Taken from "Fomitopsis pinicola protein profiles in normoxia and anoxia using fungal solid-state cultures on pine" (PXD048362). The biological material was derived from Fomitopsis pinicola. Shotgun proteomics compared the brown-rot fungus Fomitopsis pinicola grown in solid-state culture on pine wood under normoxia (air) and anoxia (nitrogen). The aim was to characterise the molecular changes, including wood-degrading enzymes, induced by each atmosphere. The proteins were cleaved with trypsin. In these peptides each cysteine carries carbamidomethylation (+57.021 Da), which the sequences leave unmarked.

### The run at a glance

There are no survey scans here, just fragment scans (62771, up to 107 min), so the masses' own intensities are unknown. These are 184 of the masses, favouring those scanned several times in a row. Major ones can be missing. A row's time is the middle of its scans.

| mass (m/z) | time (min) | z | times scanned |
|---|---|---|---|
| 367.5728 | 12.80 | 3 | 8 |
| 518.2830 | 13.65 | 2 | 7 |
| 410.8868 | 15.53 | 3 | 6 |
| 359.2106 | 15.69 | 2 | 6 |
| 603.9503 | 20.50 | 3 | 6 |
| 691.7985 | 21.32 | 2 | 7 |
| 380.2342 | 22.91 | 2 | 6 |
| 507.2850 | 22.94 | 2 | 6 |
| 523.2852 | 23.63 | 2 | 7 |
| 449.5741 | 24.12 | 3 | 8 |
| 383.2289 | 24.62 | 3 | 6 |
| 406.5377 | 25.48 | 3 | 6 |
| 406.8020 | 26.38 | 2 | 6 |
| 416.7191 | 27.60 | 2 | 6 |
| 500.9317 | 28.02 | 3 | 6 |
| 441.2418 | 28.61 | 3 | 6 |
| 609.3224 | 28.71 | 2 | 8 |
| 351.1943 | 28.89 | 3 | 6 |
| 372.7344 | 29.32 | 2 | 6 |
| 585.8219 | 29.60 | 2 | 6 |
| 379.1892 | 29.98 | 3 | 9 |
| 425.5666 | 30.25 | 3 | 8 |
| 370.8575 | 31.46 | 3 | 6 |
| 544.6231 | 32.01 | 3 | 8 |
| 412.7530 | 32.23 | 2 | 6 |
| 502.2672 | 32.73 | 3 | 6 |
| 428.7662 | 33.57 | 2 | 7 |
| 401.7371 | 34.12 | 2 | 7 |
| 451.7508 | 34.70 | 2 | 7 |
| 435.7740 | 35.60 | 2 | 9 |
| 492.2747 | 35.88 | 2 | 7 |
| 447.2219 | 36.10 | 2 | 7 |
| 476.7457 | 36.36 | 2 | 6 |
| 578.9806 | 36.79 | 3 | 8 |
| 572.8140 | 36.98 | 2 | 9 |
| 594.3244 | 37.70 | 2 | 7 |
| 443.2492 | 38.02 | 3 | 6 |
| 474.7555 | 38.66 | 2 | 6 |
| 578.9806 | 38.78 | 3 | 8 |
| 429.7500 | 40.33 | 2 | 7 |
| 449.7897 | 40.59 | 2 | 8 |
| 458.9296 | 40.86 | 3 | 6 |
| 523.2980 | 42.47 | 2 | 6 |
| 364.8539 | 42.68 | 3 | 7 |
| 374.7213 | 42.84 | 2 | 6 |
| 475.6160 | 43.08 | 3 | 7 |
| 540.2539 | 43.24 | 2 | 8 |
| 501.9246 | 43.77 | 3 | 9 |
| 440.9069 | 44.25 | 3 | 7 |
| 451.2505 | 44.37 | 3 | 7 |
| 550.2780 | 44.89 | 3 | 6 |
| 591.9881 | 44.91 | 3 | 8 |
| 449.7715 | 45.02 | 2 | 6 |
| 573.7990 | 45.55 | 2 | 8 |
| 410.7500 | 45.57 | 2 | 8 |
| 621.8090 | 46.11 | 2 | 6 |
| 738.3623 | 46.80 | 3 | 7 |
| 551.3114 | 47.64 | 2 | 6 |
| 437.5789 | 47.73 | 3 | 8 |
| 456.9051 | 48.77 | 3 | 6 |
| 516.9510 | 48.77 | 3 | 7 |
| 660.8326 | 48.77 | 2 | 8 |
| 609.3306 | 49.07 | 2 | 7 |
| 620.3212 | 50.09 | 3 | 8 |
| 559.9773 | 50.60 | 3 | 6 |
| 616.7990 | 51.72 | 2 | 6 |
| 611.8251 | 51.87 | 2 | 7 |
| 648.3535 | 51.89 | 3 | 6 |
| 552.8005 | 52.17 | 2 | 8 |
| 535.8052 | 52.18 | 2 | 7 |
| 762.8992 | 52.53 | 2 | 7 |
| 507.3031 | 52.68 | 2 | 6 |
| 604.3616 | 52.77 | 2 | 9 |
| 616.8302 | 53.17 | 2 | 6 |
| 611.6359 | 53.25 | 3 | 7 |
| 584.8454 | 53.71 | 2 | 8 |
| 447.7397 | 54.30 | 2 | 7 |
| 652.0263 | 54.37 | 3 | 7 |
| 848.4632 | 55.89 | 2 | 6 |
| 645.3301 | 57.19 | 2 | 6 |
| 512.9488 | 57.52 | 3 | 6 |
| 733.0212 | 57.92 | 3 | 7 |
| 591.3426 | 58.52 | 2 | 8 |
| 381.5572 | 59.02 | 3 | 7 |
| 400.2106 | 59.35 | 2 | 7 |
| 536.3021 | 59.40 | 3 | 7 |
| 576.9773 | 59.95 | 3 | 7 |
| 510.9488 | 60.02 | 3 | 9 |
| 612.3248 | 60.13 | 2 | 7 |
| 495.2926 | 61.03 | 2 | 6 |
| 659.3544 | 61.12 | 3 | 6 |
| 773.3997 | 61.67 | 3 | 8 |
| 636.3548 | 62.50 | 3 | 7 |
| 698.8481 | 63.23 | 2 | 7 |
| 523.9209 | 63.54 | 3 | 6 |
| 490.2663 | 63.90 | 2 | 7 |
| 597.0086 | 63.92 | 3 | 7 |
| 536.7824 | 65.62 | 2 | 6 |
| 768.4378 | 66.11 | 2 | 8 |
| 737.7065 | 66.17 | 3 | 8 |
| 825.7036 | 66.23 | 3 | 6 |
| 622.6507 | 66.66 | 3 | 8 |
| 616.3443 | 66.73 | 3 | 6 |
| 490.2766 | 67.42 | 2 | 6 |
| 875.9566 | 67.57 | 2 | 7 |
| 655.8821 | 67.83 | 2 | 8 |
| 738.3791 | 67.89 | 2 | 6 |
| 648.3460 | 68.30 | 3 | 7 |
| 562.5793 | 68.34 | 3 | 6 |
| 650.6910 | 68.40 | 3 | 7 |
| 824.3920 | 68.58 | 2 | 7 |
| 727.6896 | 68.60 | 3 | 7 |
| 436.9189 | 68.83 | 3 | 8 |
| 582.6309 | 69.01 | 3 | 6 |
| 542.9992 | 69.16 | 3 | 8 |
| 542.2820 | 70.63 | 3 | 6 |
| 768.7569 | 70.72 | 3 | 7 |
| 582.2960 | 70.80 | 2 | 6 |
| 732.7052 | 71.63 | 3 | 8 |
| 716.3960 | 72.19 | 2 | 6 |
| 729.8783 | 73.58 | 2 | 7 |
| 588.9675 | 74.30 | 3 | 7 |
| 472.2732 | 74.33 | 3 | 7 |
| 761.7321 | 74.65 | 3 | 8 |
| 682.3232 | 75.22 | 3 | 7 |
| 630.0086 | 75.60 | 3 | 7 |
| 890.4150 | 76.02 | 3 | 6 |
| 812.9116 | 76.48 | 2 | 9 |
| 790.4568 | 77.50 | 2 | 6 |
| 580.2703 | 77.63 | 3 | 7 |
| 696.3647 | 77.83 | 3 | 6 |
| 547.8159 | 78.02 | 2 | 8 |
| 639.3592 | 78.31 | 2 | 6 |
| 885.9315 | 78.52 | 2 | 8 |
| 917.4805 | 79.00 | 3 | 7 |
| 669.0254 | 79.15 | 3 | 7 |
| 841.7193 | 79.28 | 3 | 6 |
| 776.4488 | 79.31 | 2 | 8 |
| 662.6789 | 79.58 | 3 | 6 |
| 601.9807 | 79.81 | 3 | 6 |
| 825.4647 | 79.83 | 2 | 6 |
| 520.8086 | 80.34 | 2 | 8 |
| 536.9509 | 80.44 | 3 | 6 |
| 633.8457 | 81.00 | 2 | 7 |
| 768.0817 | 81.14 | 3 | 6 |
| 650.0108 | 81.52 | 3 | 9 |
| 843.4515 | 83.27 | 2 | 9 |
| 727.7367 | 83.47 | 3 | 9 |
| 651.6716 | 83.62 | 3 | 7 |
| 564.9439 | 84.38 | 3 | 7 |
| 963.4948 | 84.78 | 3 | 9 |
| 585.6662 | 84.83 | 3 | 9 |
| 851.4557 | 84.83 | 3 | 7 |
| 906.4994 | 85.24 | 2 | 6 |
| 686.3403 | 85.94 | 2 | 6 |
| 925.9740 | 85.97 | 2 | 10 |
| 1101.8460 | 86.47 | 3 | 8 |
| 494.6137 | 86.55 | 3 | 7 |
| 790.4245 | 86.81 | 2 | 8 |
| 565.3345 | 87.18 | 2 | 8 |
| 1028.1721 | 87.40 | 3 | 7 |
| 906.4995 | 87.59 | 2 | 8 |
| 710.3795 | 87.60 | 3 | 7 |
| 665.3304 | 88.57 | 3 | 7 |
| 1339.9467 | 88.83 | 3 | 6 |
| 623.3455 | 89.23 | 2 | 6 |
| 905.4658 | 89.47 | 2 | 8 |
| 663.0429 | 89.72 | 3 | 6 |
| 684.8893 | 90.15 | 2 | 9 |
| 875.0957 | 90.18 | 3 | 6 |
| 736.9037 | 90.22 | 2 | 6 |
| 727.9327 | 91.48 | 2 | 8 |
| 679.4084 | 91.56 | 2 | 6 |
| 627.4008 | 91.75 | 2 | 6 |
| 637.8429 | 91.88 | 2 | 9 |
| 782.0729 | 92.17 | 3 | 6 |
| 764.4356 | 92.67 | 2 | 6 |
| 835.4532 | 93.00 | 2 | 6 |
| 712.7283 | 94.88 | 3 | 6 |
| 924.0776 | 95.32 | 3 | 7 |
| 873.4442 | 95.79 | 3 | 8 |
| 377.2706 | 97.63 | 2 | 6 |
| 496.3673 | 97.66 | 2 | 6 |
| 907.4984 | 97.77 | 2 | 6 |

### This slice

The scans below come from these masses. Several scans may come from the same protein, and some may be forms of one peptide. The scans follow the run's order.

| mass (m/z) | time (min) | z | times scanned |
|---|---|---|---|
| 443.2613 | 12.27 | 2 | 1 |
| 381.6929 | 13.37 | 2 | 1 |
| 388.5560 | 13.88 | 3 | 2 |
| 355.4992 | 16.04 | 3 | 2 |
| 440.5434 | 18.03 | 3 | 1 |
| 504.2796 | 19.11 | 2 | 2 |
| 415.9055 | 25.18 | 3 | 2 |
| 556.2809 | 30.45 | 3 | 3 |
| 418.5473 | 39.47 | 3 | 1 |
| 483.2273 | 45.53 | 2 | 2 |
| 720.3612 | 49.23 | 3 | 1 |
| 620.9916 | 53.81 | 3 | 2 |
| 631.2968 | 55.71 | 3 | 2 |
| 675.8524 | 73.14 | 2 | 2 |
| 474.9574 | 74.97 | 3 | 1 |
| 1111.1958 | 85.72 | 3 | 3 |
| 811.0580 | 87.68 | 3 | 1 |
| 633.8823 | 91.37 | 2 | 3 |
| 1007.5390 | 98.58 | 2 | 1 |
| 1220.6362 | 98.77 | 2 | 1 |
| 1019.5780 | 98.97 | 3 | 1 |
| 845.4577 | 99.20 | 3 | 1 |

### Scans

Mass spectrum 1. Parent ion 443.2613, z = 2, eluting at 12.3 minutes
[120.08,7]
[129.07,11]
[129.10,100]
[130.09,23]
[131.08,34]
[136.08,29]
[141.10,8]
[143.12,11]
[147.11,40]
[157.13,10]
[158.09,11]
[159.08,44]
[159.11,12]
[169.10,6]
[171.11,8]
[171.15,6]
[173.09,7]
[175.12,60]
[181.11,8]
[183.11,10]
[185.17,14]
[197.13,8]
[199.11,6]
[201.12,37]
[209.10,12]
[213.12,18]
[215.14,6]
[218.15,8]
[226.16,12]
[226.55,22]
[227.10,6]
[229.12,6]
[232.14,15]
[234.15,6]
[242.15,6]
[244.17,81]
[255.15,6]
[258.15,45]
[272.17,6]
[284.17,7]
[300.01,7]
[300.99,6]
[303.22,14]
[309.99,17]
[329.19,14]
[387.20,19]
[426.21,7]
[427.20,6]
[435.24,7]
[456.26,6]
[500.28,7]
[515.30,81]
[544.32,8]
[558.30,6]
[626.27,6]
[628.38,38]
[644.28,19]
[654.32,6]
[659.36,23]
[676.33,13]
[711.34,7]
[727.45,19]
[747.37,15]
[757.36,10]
Marked peaks:
* 147.11 = y1 +K
* 303.22 = y2 +R
* 515.30 = y4 +PD
* 628.38 = y5 +L
* 727.45 = y6 +V
* 159.08 = b2 +SA
* 258.15 = b3 +V
* 129.10 = y1-H2O
* 130.09 = y1-NH3
* 131.08 = a2
Candidate: SAVLPDRK
Est. probability: 98%
Protein: malate synthase (FOMPIDRAFT_1021806, S8FTN2, Fomitopsis schrenkii)

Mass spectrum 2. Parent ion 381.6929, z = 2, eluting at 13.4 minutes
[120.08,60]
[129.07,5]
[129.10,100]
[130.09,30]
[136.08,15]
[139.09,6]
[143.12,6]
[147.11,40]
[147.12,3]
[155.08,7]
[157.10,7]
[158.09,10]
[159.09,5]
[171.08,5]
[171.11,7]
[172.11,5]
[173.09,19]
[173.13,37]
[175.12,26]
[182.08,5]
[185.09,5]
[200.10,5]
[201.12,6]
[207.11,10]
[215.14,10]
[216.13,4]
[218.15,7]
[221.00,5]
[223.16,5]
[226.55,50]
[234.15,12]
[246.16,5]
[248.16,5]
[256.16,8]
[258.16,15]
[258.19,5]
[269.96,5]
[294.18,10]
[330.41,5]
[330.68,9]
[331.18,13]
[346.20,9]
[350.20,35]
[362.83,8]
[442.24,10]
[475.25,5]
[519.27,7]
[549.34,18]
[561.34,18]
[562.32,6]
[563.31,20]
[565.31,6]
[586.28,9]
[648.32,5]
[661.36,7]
Marked peaks: nothing assigned
Candidate: no peptide assigned

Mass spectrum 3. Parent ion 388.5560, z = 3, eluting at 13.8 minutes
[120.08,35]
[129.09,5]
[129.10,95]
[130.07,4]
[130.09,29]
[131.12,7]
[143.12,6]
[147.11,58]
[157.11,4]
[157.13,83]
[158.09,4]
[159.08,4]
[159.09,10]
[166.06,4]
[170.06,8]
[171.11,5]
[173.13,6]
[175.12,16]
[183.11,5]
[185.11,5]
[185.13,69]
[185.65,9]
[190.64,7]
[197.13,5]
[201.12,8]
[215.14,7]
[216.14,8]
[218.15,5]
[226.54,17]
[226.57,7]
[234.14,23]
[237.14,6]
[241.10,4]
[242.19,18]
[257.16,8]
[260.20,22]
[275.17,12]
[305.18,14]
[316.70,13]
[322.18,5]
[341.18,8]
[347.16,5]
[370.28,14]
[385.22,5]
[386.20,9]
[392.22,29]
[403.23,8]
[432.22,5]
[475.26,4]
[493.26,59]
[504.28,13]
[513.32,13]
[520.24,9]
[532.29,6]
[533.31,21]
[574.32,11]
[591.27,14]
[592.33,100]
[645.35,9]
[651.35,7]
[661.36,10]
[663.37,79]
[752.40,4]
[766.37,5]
Marked peaks:
* 147.11 = y1 +K
* 218.15 = y2 +A
* 275.17 = y3 +G
* 403.23 = y4 +Q
* 504.28 = y5 +T
* 651.35 = y6 +F
* 766.37 = y7 +D
* 513.32 = b4
* 257.16 = b4(2+)
* 129.10 = y1-H2O
* 130.09 = y1-NH3
* 201.12 = y2-NH3
* 385.22 = y4-H2O
* 386.20 = y4-NH3
* 190.64 = b3-H2O(2+)
* 322.18 = b5-NH3(2+)
* 120.08 = immonium F
Candidate: RKIDFTQGAK
Est. probability: 99%
Protein: malate synthase (FOMPIDRAFT_1021806, S8FTN2, Fomitopsis schrenkii)
Another precursor seems to contribute: LAVTSASK, charge 2, m/z 388.73; its peaks: b2 185.13, y2 234.14, y3 305.18, y4 392.22, y5 493.26, y6 592.33, y7 663.37

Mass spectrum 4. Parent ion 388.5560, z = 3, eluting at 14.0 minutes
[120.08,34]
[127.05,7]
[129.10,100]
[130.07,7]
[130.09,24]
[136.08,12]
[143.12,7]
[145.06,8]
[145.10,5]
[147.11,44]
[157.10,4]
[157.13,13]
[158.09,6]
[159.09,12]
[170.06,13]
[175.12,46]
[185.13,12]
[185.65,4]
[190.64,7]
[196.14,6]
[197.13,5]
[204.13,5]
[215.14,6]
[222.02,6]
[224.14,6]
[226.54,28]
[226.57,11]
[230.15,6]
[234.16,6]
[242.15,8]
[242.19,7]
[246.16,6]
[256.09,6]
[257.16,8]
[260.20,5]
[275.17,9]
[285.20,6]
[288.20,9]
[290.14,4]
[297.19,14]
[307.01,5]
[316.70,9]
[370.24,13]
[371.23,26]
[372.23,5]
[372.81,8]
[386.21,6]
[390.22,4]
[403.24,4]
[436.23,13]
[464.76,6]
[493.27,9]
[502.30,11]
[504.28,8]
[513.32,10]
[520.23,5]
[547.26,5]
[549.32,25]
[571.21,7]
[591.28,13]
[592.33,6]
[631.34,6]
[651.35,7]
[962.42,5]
Same precursor as scan 3 and at about the same time. The peaks in common include scan 3's b4, b4(2+), y1, y3, y4, y5 and y6.
Marked peaks:
* 147.11 = y1 +K
* 275.17 = y3 +GA
* 403.24 = y4 +Q
* 504.28 = y5 +T
* 651.35 = y6 +F
* 285.20 = b2 +RK
* 513.32 = b4 +ID
* 257.16 = b4(2+)
* 129.10 = y1-H2O
* 130.09 = y1-NH3
* 386.21 = y4-NH3
* 190.64 = b3-H2O(2+)
* 464.76 = b8-H2O(2+)
* 120.08 = immonium F
Candidate: RKIDFTQGAK
Est. probability: 99%
Protein: malate synthase (FOMPIDRAFT_1021806, S8FTN2, Fomitopsis schrenkii)

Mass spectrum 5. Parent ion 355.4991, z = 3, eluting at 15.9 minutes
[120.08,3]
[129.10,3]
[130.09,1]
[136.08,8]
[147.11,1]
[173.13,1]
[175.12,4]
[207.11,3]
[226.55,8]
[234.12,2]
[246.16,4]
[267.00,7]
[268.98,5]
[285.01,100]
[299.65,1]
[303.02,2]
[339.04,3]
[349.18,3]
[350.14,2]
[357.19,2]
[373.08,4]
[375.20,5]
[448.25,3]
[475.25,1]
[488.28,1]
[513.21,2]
Marked peaks:
* 175.12 = y1 +R
* 246.16 = y2 +A
* 375.20 = y3 +E
* 488.28 = y4 +L
* 357.19 = y3-H2O
* 350.14 = b3-CH4SO
* 513.21 = b4-CH4SO
* 136.08 = immonium Y
Candidate: M(+15.99)EHYLEAR
Est. probability: 90%
Protein: malate synthase (FOMPIDRAFT_1021806, S8FTN2, Fomitopsis schrenkii)

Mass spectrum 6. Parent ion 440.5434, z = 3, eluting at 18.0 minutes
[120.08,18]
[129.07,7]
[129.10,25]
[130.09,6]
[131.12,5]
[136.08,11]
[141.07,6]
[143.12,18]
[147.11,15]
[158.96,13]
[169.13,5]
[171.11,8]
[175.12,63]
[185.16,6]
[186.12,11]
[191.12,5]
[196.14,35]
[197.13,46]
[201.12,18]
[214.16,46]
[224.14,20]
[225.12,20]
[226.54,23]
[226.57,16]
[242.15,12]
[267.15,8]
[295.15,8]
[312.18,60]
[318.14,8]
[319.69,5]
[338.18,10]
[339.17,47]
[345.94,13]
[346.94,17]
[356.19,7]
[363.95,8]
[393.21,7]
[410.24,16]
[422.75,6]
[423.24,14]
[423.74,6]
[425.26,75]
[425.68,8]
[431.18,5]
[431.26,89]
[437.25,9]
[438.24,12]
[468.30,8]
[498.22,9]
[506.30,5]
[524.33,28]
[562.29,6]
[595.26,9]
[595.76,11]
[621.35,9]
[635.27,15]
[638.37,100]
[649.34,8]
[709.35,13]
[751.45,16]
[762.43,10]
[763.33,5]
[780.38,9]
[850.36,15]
Marked peaks:
* 175.12 = y1 +R
* 338.18 = y2 +Y
* 498.22 = y3 +C
* 635.27 = y4 +H
* 318.14 = y4(2+)
* 763.33 = y5 +Q
* 850.36 = y6 +S
* 425.68 = y6(2+)
* 242.15 = b2 +IQ
* 595.26 = y9-NH3(2+)
* 224.14 = b2-H2O
* 225.12 = b2-NH3
* 339.17 = b3-H2O
* 214.16 = a2
* 136.08 = immonium Y
* 595.76 = y9-NH3(2+) M+1
Candidate: IQDISQHCYR
Est. probability: 99%
Protein: Mandelate racemase/muconate lactonizing enzyme C-terminal domain-containing protein (FOMPIDRAFT_156081, S8EAV9, Fomitopsis schrenkii)
Another precursor seems to contribute: QLNVIHR, charge 2, m/z 440.26; its peaks: y2 312.18, b3 356.19, y3 425.26, y4 524.33, y5 638.37, y6 751.45

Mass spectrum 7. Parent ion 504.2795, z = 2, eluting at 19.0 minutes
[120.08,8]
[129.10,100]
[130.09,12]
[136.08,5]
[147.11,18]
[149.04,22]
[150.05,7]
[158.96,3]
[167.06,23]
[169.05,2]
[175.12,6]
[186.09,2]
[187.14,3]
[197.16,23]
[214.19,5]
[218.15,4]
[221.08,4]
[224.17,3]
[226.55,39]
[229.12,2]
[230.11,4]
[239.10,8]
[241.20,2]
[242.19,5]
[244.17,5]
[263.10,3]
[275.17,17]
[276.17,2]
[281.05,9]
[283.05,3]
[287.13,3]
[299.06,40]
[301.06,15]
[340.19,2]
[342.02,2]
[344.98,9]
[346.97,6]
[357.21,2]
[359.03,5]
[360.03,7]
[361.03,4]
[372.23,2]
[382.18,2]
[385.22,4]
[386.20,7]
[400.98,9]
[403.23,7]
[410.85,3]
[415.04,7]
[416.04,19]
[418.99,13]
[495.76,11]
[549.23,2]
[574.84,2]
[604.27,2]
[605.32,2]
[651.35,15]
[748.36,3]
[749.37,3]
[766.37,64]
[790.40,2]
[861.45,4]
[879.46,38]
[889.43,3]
Compared with scan 3, this peptide measures about 156.10 Da lighter. Recurring here: that scan's y1, y2, y3, y4, y6 and y7. Moved by the same mass: scan 3's b4 to 357.21 (b3 here).
Marked peaks:
* 147.11 = y1 +K
* 218.15 = y2 +A
* 275.17 = y3 +G
* 403.23 = y4 +Q
* 651.35 = y6 +FT
* 766.37 = y7 +D
* 879.46 = y8 +I
* 242.19 = b2 +KI
* 357.21 = b3 +D
* 605.32 = b5 +FT
* 790.40 = b7 +QG
* 861.45 = b8 +A
* 129.10 = y1-H2O
* 130.09 = y1-NH3
* 385.22 = y4-H2O
* 386.20 = y4-NH3
* 748.36 = y7-H2O
* 224.17 = b2-H2O
* 214.19 = a2
* 495.76 = p-NH3(2+)
* 287.13 = int TQG
* 120.08 = immonium F
Candidate: KIDFTQGAK
Est. probability: 99%
Protein: malate synthase (FOMPIDRAFT_1021806, S8FTN2, Fomitopsis schrenkii)

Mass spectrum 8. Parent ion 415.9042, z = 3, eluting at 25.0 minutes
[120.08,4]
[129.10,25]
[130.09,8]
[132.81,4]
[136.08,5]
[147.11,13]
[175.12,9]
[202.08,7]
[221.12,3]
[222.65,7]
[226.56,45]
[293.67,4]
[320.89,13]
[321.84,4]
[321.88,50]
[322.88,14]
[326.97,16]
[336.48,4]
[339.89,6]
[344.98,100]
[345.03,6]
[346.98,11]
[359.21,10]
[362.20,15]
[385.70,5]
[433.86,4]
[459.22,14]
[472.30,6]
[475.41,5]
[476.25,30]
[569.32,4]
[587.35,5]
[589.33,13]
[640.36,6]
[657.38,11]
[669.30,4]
Marked peaks:
* 147.11 = y1 +K
* 362.20 = y4 +SGA
* 476.25 = y5 +N
* 589.33 = y6 +L
* 359.21 = b3 +KMV
* 472.30 = b4 +I
* 293.67 = b5(2+) +N
* 657.38 = b6 +A
* 129.10 = y1-H2O
* 130.09 = y1-NH3
* 459.22 = y5-NH3
Candidate: KMVINALNSGAK
Est. probability: 99%
Protein: malate synthase (FOMPIDRAFT_1021806, S8FTN2, Fomitopsis schrenkii)

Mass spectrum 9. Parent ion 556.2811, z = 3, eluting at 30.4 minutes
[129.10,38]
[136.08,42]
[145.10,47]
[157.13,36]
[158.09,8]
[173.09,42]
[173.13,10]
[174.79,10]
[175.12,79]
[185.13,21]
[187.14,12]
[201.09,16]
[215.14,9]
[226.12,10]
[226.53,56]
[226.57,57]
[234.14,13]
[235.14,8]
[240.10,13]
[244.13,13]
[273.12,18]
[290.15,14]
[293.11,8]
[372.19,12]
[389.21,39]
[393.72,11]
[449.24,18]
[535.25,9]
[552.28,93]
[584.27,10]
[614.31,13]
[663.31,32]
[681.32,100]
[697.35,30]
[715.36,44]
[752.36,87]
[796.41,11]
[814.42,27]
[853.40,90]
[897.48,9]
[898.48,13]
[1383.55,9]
Marked peaks:
* 175.12 = y1 +R
* 290.15 = y2 +D
* 389.21 = y3 +V
* 552.28 = y4 +Y
* 681.32 = y5 +E
* 752.36 = y6 +A
* 853.40 = y7 +T
* 185.13 = b2 +LA
* 614.31 = b6
* 715.36 = b7 +T
* 814.42 = b8 +V
* 158.09 = y1-NH3
* 273.12 = y2-NH3
* 372.19 = y3-NH3
* 535.25 = y4-NH3
* 663.31 = y5-H2O
* 697.35 = b7-H2O
* 796.41 = b8-H2O
* 449.24 = b9-H2O(2+)
* 157.13 = a2
* 145.10 = int TA-CO
* 173.09 = int TA
* 201.09 = int AE
* 293.11 = int EY
* 136.08 = immonium Y
Candidate: LADKGETVTAEYVDR
Est. probability: 99%
Protein: malate synthase (FOMPIDRAFT_1021806, S8FTN2, Fomitopsis schrenkii)

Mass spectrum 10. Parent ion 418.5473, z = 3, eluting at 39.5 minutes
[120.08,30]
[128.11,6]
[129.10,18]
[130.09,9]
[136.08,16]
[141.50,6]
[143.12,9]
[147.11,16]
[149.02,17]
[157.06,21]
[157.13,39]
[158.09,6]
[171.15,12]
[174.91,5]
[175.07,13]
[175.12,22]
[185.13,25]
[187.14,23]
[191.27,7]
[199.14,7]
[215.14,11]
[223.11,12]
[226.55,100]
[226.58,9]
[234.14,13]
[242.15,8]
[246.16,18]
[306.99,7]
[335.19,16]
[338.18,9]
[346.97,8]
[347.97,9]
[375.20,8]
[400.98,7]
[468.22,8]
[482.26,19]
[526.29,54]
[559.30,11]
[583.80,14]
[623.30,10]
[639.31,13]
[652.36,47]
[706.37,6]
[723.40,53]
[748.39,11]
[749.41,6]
Marked peaks:
* 175.12 = y1 +R
* 246.16 = y2 +A
* 375.20 = y3 +E
* 748.39 = y6 +PYL
* 526.29 = y8(2+) +FR
* 583.80 = y9(2+) +D
* 158.09 = y1-NH3
* 175.07 = a2
* 120.08 = immonium F
* 136.08 = immonium Y
Candidate: SDFRPYLEAR
Est. probability: 99%
Protein: Mandelate racemase/muconate lactonizing enzyme C-terminal domain-containing protein (FOMPIDRAFT_156081, S8EAV9, Fomitopsis schrenkii)
Another precursor seems to contribute: IAGIFTSK, charge 2, m/z 418.75; its peaks: y1 147.11, b2 185.13, y2 234.14, b3 242.15, y3 335.19, y4 482.26, y6 652.36, y7 723.40

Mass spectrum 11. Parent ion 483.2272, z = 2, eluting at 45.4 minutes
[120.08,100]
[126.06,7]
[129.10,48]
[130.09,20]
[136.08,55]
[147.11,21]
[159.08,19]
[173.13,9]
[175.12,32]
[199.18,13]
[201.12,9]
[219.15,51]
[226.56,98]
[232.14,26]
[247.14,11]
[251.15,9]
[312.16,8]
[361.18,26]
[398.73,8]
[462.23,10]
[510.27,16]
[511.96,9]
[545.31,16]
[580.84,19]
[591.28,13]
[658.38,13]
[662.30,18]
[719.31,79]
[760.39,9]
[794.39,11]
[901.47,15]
Marked peaks:
* 175.12 = y1 +R
* 361.18 = y3 +AD
* 662.30 = y5 +WD
* 719.31 = y6 +G
* 247.14 = b2 +FV
* 219.15 = a2
* 120.08 = immonium F
Candidate: FVGWDADR
Est. probability: 70%
Protein: Mandelate racemase/muconate lactonizing enzyme C-terminal domain-containing protein (FOMPIDRAFT_156081, S8EAV9, Fomitopsis schrenkii), if the peptide is right

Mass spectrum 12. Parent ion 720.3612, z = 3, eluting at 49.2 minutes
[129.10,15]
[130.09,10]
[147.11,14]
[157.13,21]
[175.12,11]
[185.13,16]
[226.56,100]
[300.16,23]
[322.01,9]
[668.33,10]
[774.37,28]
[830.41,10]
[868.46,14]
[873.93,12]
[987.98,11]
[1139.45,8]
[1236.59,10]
Marked peaks:
* 175.12 = y1 +R
* 868.46 = y8
* 1236.59 = y11 +AHC
* 668.33 = y12(2+) +V
* 774.37 = y14(2+) +PD
* 873.93 = y16(2+) +AQ
* 987.98 = y18(2+) +DI
* 185.13 = b2 +AL
* 300.16 = b3 +D
* 157.13 = a2
Candidate: ALDIAQPDVAHCGGISELHR
Est. probability: 90%
Protein: Mandelate racemase/muconate lactonizing enzyme C-terminal domain-containing protein (FOMPIDRAFT_156081, S8EAV9, Fomitopsis schrenkii)

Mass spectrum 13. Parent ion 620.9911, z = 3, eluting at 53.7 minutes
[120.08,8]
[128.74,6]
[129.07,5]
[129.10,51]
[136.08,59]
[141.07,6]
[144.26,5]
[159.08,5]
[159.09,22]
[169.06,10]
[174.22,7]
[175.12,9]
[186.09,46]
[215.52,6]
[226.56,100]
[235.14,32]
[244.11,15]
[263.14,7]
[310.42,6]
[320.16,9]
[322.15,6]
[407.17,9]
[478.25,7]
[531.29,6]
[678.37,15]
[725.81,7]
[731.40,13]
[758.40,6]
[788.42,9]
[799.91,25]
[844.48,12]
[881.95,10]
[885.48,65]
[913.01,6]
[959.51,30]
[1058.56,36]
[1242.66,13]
Marked peaks:
* 175.12 = y1 +R
* 531.29 = y5
* 788.42 = y8 +SAV
* 885.48 = y9 +P
* 678.37 = y14(2+)
* 799.91 = y16(2+) +GW
* 263.14 = b2 +VY
* 320.16 = b3 +G
* 235.14 = a2
* 407.17 = int YGW
* 136.08 = immonium Y
* 159.09 = immonium W
Candidate: VYGWIGGDKPSAVVEGAR
Est. probability: 90%
Protein: Mandelate racemase/muconate lactonizing enzyme C-terminal domain-containing protein (FOMPIDRAFT_156081, S8EAV9, Fomitopsis schrenkii)

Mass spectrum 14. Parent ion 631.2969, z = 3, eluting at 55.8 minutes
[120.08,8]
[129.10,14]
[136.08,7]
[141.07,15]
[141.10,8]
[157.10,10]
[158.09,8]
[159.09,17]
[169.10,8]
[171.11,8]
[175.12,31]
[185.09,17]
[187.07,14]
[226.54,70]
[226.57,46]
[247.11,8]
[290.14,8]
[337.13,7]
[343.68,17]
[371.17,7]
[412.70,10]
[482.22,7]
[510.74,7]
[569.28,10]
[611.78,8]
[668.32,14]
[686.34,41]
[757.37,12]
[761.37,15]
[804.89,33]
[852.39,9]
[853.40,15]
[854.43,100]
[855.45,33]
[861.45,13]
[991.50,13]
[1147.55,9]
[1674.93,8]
Marked peaks:
* 175.12 = y1 +R
* 290.14 = y2 +D
* 686.34 = y6
* 343.68 = y6(2+)
* 757.37 = y7 +A
* 854.43 = y8 +P
* 991.50 = y9 +H
* 611.78 = y11(2+) +CA
* 668.32 = y12(2+) +L
* 761.37 = y13(2+) +W
* 804.89 = y14(2+) +S
* 853.40 = y15(2+) +P
* 187.07 = b2 +AD
* 158.09 = y1-NH3
* 141.10 = int PA-CO
* 157.10 = int PS-CO
* 169.10 = int PA
* 171.11 = int GL
* 185.09 = int PS
* 159.09 = immonium W
Candidate: ADPSWLCAHPAPGLEDR
Est. probability: 99%
Protein: malate synthase (FOMPIDRAFT_1021806, S8FTN2, Fomitopsis schrenkii)

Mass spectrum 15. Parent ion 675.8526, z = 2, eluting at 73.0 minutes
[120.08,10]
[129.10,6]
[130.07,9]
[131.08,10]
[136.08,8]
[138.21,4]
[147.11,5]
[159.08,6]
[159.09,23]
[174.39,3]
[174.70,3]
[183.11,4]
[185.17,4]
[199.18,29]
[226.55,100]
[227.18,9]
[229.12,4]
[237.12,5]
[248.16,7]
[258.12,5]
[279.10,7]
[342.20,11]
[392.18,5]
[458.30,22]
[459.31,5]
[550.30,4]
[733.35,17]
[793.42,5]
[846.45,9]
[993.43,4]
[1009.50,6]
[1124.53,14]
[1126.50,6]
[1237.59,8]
Marked peaks:
* 147.11 = y1 +K
* 248.16 = y2 +T
* 458.30 = y4 +PL
* 733.35 = y6 +CD
* 846.45 = y7 +I
* 1009.50 = y8 +Y
* 1124.53 = y9 +D
* 227.18 = b2 +IL
* 342.20 = b3 +D
* 129.10 = y1-H2O
* 199.18 = a2
* 392.18 = int LDY
* 136.08 = immonium Y
Candidate: ILDYICDPLTK
Est. probability: 99%
Protein: AP complex subunit beta (DAEQUDRAFT_731803, A0A165M031, Daedalea quercina)

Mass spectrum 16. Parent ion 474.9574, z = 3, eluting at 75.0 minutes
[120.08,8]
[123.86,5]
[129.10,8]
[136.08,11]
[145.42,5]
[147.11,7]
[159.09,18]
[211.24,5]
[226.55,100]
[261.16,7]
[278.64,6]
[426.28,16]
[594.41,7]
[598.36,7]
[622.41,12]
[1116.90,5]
Marked peaks:
* 147.11 = y1 +K
* 261.16 = y3 +GG
* 426.28 = b4
* 622.41 = b6 +PV
* 129.10 = y1-H2O
* 598.36 = y6-NH3
* 594.41 = a6
* 159.09 = immonium W
Candidate: RLGVPVWQLLGGK
Est. probability: 90%
Protein: Mandelate racemase/muconate lactonizing enzyme C-terminal domain-containing protein (FOMPIDRAFT_156081, S8EAV9, Fomitopsis schrenkii)

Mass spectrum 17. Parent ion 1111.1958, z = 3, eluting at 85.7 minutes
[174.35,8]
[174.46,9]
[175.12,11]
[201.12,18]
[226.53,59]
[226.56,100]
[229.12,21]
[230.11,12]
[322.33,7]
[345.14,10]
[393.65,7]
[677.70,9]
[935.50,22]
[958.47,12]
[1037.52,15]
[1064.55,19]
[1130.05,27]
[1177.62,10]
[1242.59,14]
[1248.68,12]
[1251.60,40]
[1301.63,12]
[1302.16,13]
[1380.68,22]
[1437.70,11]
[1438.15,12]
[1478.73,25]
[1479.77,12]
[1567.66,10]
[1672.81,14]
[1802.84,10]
Marked peaks:
* 175.12 = y1 +R
* 935.50 = y8
* 1064.55 = y9 +E
* 1177.62 = y10 +I
* 1478.73 = y13 +TEA
* 1672.81 = y15 +GH
* 1130.05 = y21(2+)
* 1251.60 = y23(2+) +GW
* 1437.70 = y27(2+)
* 229.12 = b2 +VE
* 1242.59 = y23-H2O(2+)
* 201.12 = a2
* 345.14 = int TQD
Candidate: VETQDGTVGWGEGTLEGHTEAIEGAYQDIIR
Est. probability: 90%
Protein: Mandelate racemase/muconate lactonizing enzyme C-terminal domain-containing protein (FOMPIDRAFT_156081, S8EAV9, Fomitopsis schrenkii)

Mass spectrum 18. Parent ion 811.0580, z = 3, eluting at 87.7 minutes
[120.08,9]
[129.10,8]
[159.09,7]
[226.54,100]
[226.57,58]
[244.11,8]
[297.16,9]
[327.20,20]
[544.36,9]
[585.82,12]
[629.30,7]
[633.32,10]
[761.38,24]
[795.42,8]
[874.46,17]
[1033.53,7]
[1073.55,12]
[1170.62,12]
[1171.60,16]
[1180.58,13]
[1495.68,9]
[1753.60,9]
Marked peaks:
* 633.32 = y5
* 761.38 = y6 +Q
* 874.46 = y7 +L
* 1073.55 = y9 +AQ
* 1170.62 = y10 +P
* 585.82 = y10(2+)
* 297.16 = int PAQ
* 159.09 = immonium W
Candidate: MNGTDAIGWIDSPAQLQETVER
Est. probability: 60%
Protein: Mandelate racemase/muconate lactonizing enzyme C-terminal domain-containing protein (FOMPIDRAFT_156081, S8EAV9, Fomitopsis schrenkii), if the peptide is right

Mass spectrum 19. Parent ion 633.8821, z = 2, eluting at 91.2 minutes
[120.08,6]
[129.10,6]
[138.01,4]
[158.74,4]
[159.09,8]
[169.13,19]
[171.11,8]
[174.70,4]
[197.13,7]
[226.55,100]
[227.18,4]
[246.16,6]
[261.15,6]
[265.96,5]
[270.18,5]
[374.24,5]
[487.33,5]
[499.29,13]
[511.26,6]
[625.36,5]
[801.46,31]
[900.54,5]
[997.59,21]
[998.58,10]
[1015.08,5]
Marked peaks:
* 261.15 = y3 +GGK
* 374.24 = y4 +L
* 487.33 = y5 +L
* 801.46 = y7 +WQ
* 900.54 = y8 +V
* 997.59 = y9 +P
* 499.29 = y9(2+)
* 171.11 = b2 +LG
* 270.18 = b3 +V
* 129.10 = y1-H2O
* 159.09 = immonium W
Candidate: LGVPVWQLLGGK
Est. probability: 99%
Protein: Mandelate racemase/muconate lactonizing enzyme C-terminal domain-containing protein (FOMPIDRAFT_156081, S8EAV9, Fomitopsis schrenkii)

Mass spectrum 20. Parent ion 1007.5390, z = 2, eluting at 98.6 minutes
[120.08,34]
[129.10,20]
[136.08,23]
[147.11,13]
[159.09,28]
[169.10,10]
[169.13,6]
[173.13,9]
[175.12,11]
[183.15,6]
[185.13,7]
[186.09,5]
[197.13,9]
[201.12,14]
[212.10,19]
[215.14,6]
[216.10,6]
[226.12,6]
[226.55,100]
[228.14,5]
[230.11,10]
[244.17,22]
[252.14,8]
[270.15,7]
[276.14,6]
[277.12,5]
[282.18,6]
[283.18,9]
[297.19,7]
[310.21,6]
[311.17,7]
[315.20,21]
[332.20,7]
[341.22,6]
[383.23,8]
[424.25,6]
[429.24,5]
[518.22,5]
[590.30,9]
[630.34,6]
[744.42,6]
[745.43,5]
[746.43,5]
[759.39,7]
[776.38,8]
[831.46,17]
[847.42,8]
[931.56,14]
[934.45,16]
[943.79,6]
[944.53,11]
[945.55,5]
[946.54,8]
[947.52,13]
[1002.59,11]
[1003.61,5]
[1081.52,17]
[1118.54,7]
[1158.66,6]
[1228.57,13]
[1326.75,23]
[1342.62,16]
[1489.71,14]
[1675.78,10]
Marked peaks:
* 147.11 = y1 +K
* 745.43 = y6
* 212.10 = b3 +GGP
* 311.17 = b4 +V
* 424.25 = b5 +L
* 129.10 = y1-H2O
* 283.18 = a4
* 159.09 = immonium W
Candidate: GGPVLMSAASGLDIALWDIK
Est. probability: 90%
Protein: Mandelate racemase/muconate lactonizing enzyme C-terminal domain-containing protein (FOMPIDRAFT_156081, S8EAV9, Fomitopsis schrenkii)

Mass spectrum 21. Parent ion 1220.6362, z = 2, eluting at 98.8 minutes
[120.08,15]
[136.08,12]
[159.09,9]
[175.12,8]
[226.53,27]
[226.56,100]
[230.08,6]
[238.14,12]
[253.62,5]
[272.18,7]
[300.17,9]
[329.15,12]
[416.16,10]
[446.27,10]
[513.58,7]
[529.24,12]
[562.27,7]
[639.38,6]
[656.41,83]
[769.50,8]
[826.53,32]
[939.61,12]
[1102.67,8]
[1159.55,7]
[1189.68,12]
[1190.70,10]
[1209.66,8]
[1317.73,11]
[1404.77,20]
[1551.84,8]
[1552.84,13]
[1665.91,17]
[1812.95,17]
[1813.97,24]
Marked peaks:
* 175.12 = y1 +R
* 446.27 = y4 +GTI
* 656.41 = y6 +PL
* 769.50 = y7 +I
* 826.53 = y8 +G
* 939.61 = y9 +I
* 1102.67 = y10 +Y
* 1189.68 = y11 +S
* 1317.73 = y12 +Q
* 1404.77 = y13 +S
* 1551.84 = y14 +F
* 1665.91 = y15 +N
* 1812.95 = y16 +F
* 300.17 = b2 +LW
* 529.24 = b4 +ND
* 639.38 = y6-NH3
* 272.18 = a2
* 230.08 = int ND
* 329.15 = int NDV
* 416.16 = int WND
* 120.08 = immonium F
* 136.08 = immonium Y
* 159.09 = immonium W
* 1552.84 = y14 M+1
* 1813.97 = y16 M+1
Candidate: LWNDVFNFSQSYIGIPLGTIR
Est. probability: 99%
Protein: malate synthase (FOMPIDRAFT_1021806, S8FTN2, Fomitopsis schrenkii)

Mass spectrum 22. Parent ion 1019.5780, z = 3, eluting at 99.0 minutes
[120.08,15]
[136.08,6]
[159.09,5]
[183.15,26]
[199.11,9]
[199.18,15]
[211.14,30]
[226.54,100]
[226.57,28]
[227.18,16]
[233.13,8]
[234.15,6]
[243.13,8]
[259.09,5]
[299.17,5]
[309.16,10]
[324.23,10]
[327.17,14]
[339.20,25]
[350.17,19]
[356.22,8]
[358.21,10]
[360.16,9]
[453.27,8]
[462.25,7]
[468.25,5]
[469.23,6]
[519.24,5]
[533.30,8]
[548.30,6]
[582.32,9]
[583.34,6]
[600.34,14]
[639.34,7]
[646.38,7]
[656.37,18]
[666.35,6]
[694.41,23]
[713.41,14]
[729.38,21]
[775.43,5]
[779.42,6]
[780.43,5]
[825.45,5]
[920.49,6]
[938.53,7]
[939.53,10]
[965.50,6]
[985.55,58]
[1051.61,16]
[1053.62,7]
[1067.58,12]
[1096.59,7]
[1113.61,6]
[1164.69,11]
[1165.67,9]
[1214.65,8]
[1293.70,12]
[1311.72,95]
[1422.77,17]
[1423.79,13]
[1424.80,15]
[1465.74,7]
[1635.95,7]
Marked peaks:
* 234.15 = y2 +SK
* 462.25 = y4 +DL
* 533.30 = y5 +A
* 646.38 = y6 +I
* 775.43 = y7 +E
* 985.55 = y9 +PL
* 1113.61 = y10 +Q
* 1214.65 = y11 +T
* 1311.72 = y12 +P
* 656.37 = y12(2+)
* 1424.80 = y13 +L
* 227.18 = b2 +LL
* 356.22 = b3 +E
* 453.27 = b4 +P
* 694.41 = b6 +LQ
* 1051.61 = b9 +PLF
* 1164.69 = b10 +I
* 1422.77 = b12 +EE
* 1096.59 = y10-NH3
* 548.30 = y10-H2O(2+)
* 1293.70 = y12-H2O
* 199.18 = a2
* 183.15 = int PL-CO
* 199.11 = int PT
* 211.14 = int PL
* 243.13 = int LE
* 259.09 = int EE
* 309.16 = int PTQ-H2O
* 324.23 = int PLL
* 327.17 = int PTQ
* 339.20 = int PLQ
* 358.21 = int PLF
* 468.25 = int EPLQ
* 469.23 = int IEEP
* 519.24 = int FIEE
* 600.34 = int PLFIE
* 639.34 = int PLEIAD
* 729.38 = int PLFIEE
* 120.08 = immonium F
Candidate: LLEPLQPLFIEEPLLPTQPLEIADLSK
Est. probability: 99%
Protein: Mandelate racemase/muconate lactonizing enzyme C-terminal domain-containing protein (FOMPIDRAFT_156081, S8EAV9, Fomitopsis schrenkii)

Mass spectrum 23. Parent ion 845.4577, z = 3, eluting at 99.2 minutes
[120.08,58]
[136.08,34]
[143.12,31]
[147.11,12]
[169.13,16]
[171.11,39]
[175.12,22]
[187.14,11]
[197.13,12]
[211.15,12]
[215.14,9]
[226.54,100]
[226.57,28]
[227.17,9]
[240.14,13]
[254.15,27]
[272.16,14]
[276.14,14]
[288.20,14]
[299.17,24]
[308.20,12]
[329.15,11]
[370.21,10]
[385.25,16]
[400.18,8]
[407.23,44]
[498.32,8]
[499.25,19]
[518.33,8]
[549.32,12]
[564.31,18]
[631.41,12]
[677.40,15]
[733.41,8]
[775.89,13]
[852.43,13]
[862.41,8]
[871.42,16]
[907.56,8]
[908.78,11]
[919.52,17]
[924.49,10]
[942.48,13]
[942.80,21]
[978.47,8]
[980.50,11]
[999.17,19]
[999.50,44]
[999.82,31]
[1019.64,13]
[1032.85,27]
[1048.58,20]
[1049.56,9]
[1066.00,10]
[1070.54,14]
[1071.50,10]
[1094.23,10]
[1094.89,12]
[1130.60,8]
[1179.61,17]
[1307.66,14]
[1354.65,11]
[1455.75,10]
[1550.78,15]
Marked peaks:
* 175.12 = y1 +R
* 288.20 = y2 +L
* 564.31 = y4 +FE
* 677.40 = y5 +L
* 919.52 = y7 +EI
* 1048.58 = y8 +E
* 1179.61 = y9 +M
* 1307.66 = y10 +Q
* 272.16 = b3 +ATV
* 385.25 = b4 +L
* 498.32 = b5 +I
* 254.15 = b3-H2O
* 240.14 = int PAA
* 120.08 = immonium F
Candidate: ATVLIETLPAAFQMEEILFELR
Est. probability: 99%
Protein: malate synthase (FOMPIDRAFT_1021806, S8FTN2, Fomitopsis schrenkii)

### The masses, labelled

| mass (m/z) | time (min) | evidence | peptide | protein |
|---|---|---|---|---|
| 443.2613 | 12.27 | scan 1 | SAVLPDRK | malate synthase (S8FTN2) |
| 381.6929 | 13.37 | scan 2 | not assigned | - |
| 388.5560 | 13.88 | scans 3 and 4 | RKIDFTQGAK | malate synthase (S8FTN2) |
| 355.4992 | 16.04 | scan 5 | M(+15.99)EHYLEAR | malate synthase (S8FTN2) |
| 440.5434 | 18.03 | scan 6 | IQDISQHCYR | Mandelate racemase/muconate lactonizing enzyme C-terminal domain-containing protein (S8EAV9) |
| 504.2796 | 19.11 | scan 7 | KIDFTQGAK | malate synthase (S8FTN2) |
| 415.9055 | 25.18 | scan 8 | KMVINALNSGAK | malate synthase (S8FTN2) |
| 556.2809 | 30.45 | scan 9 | LADKGETVTAEYVDR | malate synthase (S8FTN2) |
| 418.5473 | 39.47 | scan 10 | SDFRPYLEAR | Mandelate racemase/muconate lactonizing enzyme C-terminal domain-containing protein (S8EAV9) |
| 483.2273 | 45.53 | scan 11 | FVGWDADR (uncertain) | Mandelate racemase/muconate lactonizing enzyme C-terminal domain-containing protein (S8EAV9), if the peptide is right |
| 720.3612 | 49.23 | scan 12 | ALDIAQPDVAHCGGISELHR | Mandelate racemase/muconate lactonizing enzyme C-terminal domain-containing protein (S8EAV9) |
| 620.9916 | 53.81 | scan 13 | VYGWIGGDKPSAVVEGAR | Mandelate racemase/muconate lactonizing enzyme C-terminal domain-containing protein (S8EAV9) |
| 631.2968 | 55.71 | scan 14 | ADPSWLCAHPAPGLEDR | malate synthase (S8FTN2) |
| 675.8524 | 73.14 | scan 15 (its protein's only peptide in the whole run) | ILDYICDPLTK | AP complex subunit beta (A0A165M031) (rests on one peptide) |
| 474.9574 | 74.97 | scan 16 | RLGVPVWQLLGGK | Mandelate racemase/muconate lactonizing enzyme C-terminal domain-containing protein (S8EAV9) |
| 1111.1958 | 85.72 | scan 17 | VETQDGTVGWGEGTLEGHTEAIEGAYQDIIR | Mandelate racemase/muconate lactonizing enzyme C-terminal domain-containing protein (S8EAV9) |
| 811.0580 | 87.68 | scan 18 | MNGTDAIGWIDSPAQLQETVER (uncertain) | Mandelate racemase/muconate lactonizing enzyme C-terminal domain-containing protein (S8EAV9), if the peptide is right |
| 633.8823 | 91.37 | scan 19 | LGVPVWQLLGGK | Mandelate racemase/muconate lactonizing enzyme C-terminal domain-containing protein (S8EAV9) |
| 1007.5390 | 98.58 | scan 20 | GGPVLMSAASGLDIALWDIK | Mandelate racemase/muconate lactonizing enzyme C-terminal domain-containing protein (S8EAV9) |
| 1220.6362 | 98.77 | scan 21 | LWNDVFNFSQSYIGIPLGTIR | malate synthase (S8FTN2) |
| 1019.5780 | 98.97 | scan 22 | LLEPLQPLFIEEPLLPTQPLEIADLSK | Mandelate racemase/muconate lactonizing enzyme C-terminal domain-containing protein (S8EAV9) |
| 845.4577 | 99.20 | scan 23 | ATVLIETLPAAFQMEEILFELR | malate synthase (S8FTN2) |

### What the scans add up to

- Scans 1, 3, 4, 5, 7, 8, 9, 14, 21 and 23: 9 peptides of malate synthase (FOMPIDRAFT_1021806, S8FTN2, Fomitopsis schrenkii). These scans cover residues 70-86, 97-108, 138-147, 211-261, 287-294 and 463-477 of its 539 residues.
- Scans 6, 10, 12, 13, 16, 17, 19, 20 and 22: 9 peptides of Mandelate racemase/muconate lactonizing enzyme C-terminal domain-containing protein (FOMPIDRAFT_156081, S8EAV9, Fomitopsis schrenkii). These scans cover residues 22-52, 62-71, 77-96, 99-111, 118-135, 198-224 and 240-269 of its 384 residues. Scans 11 and 18 may belong here too.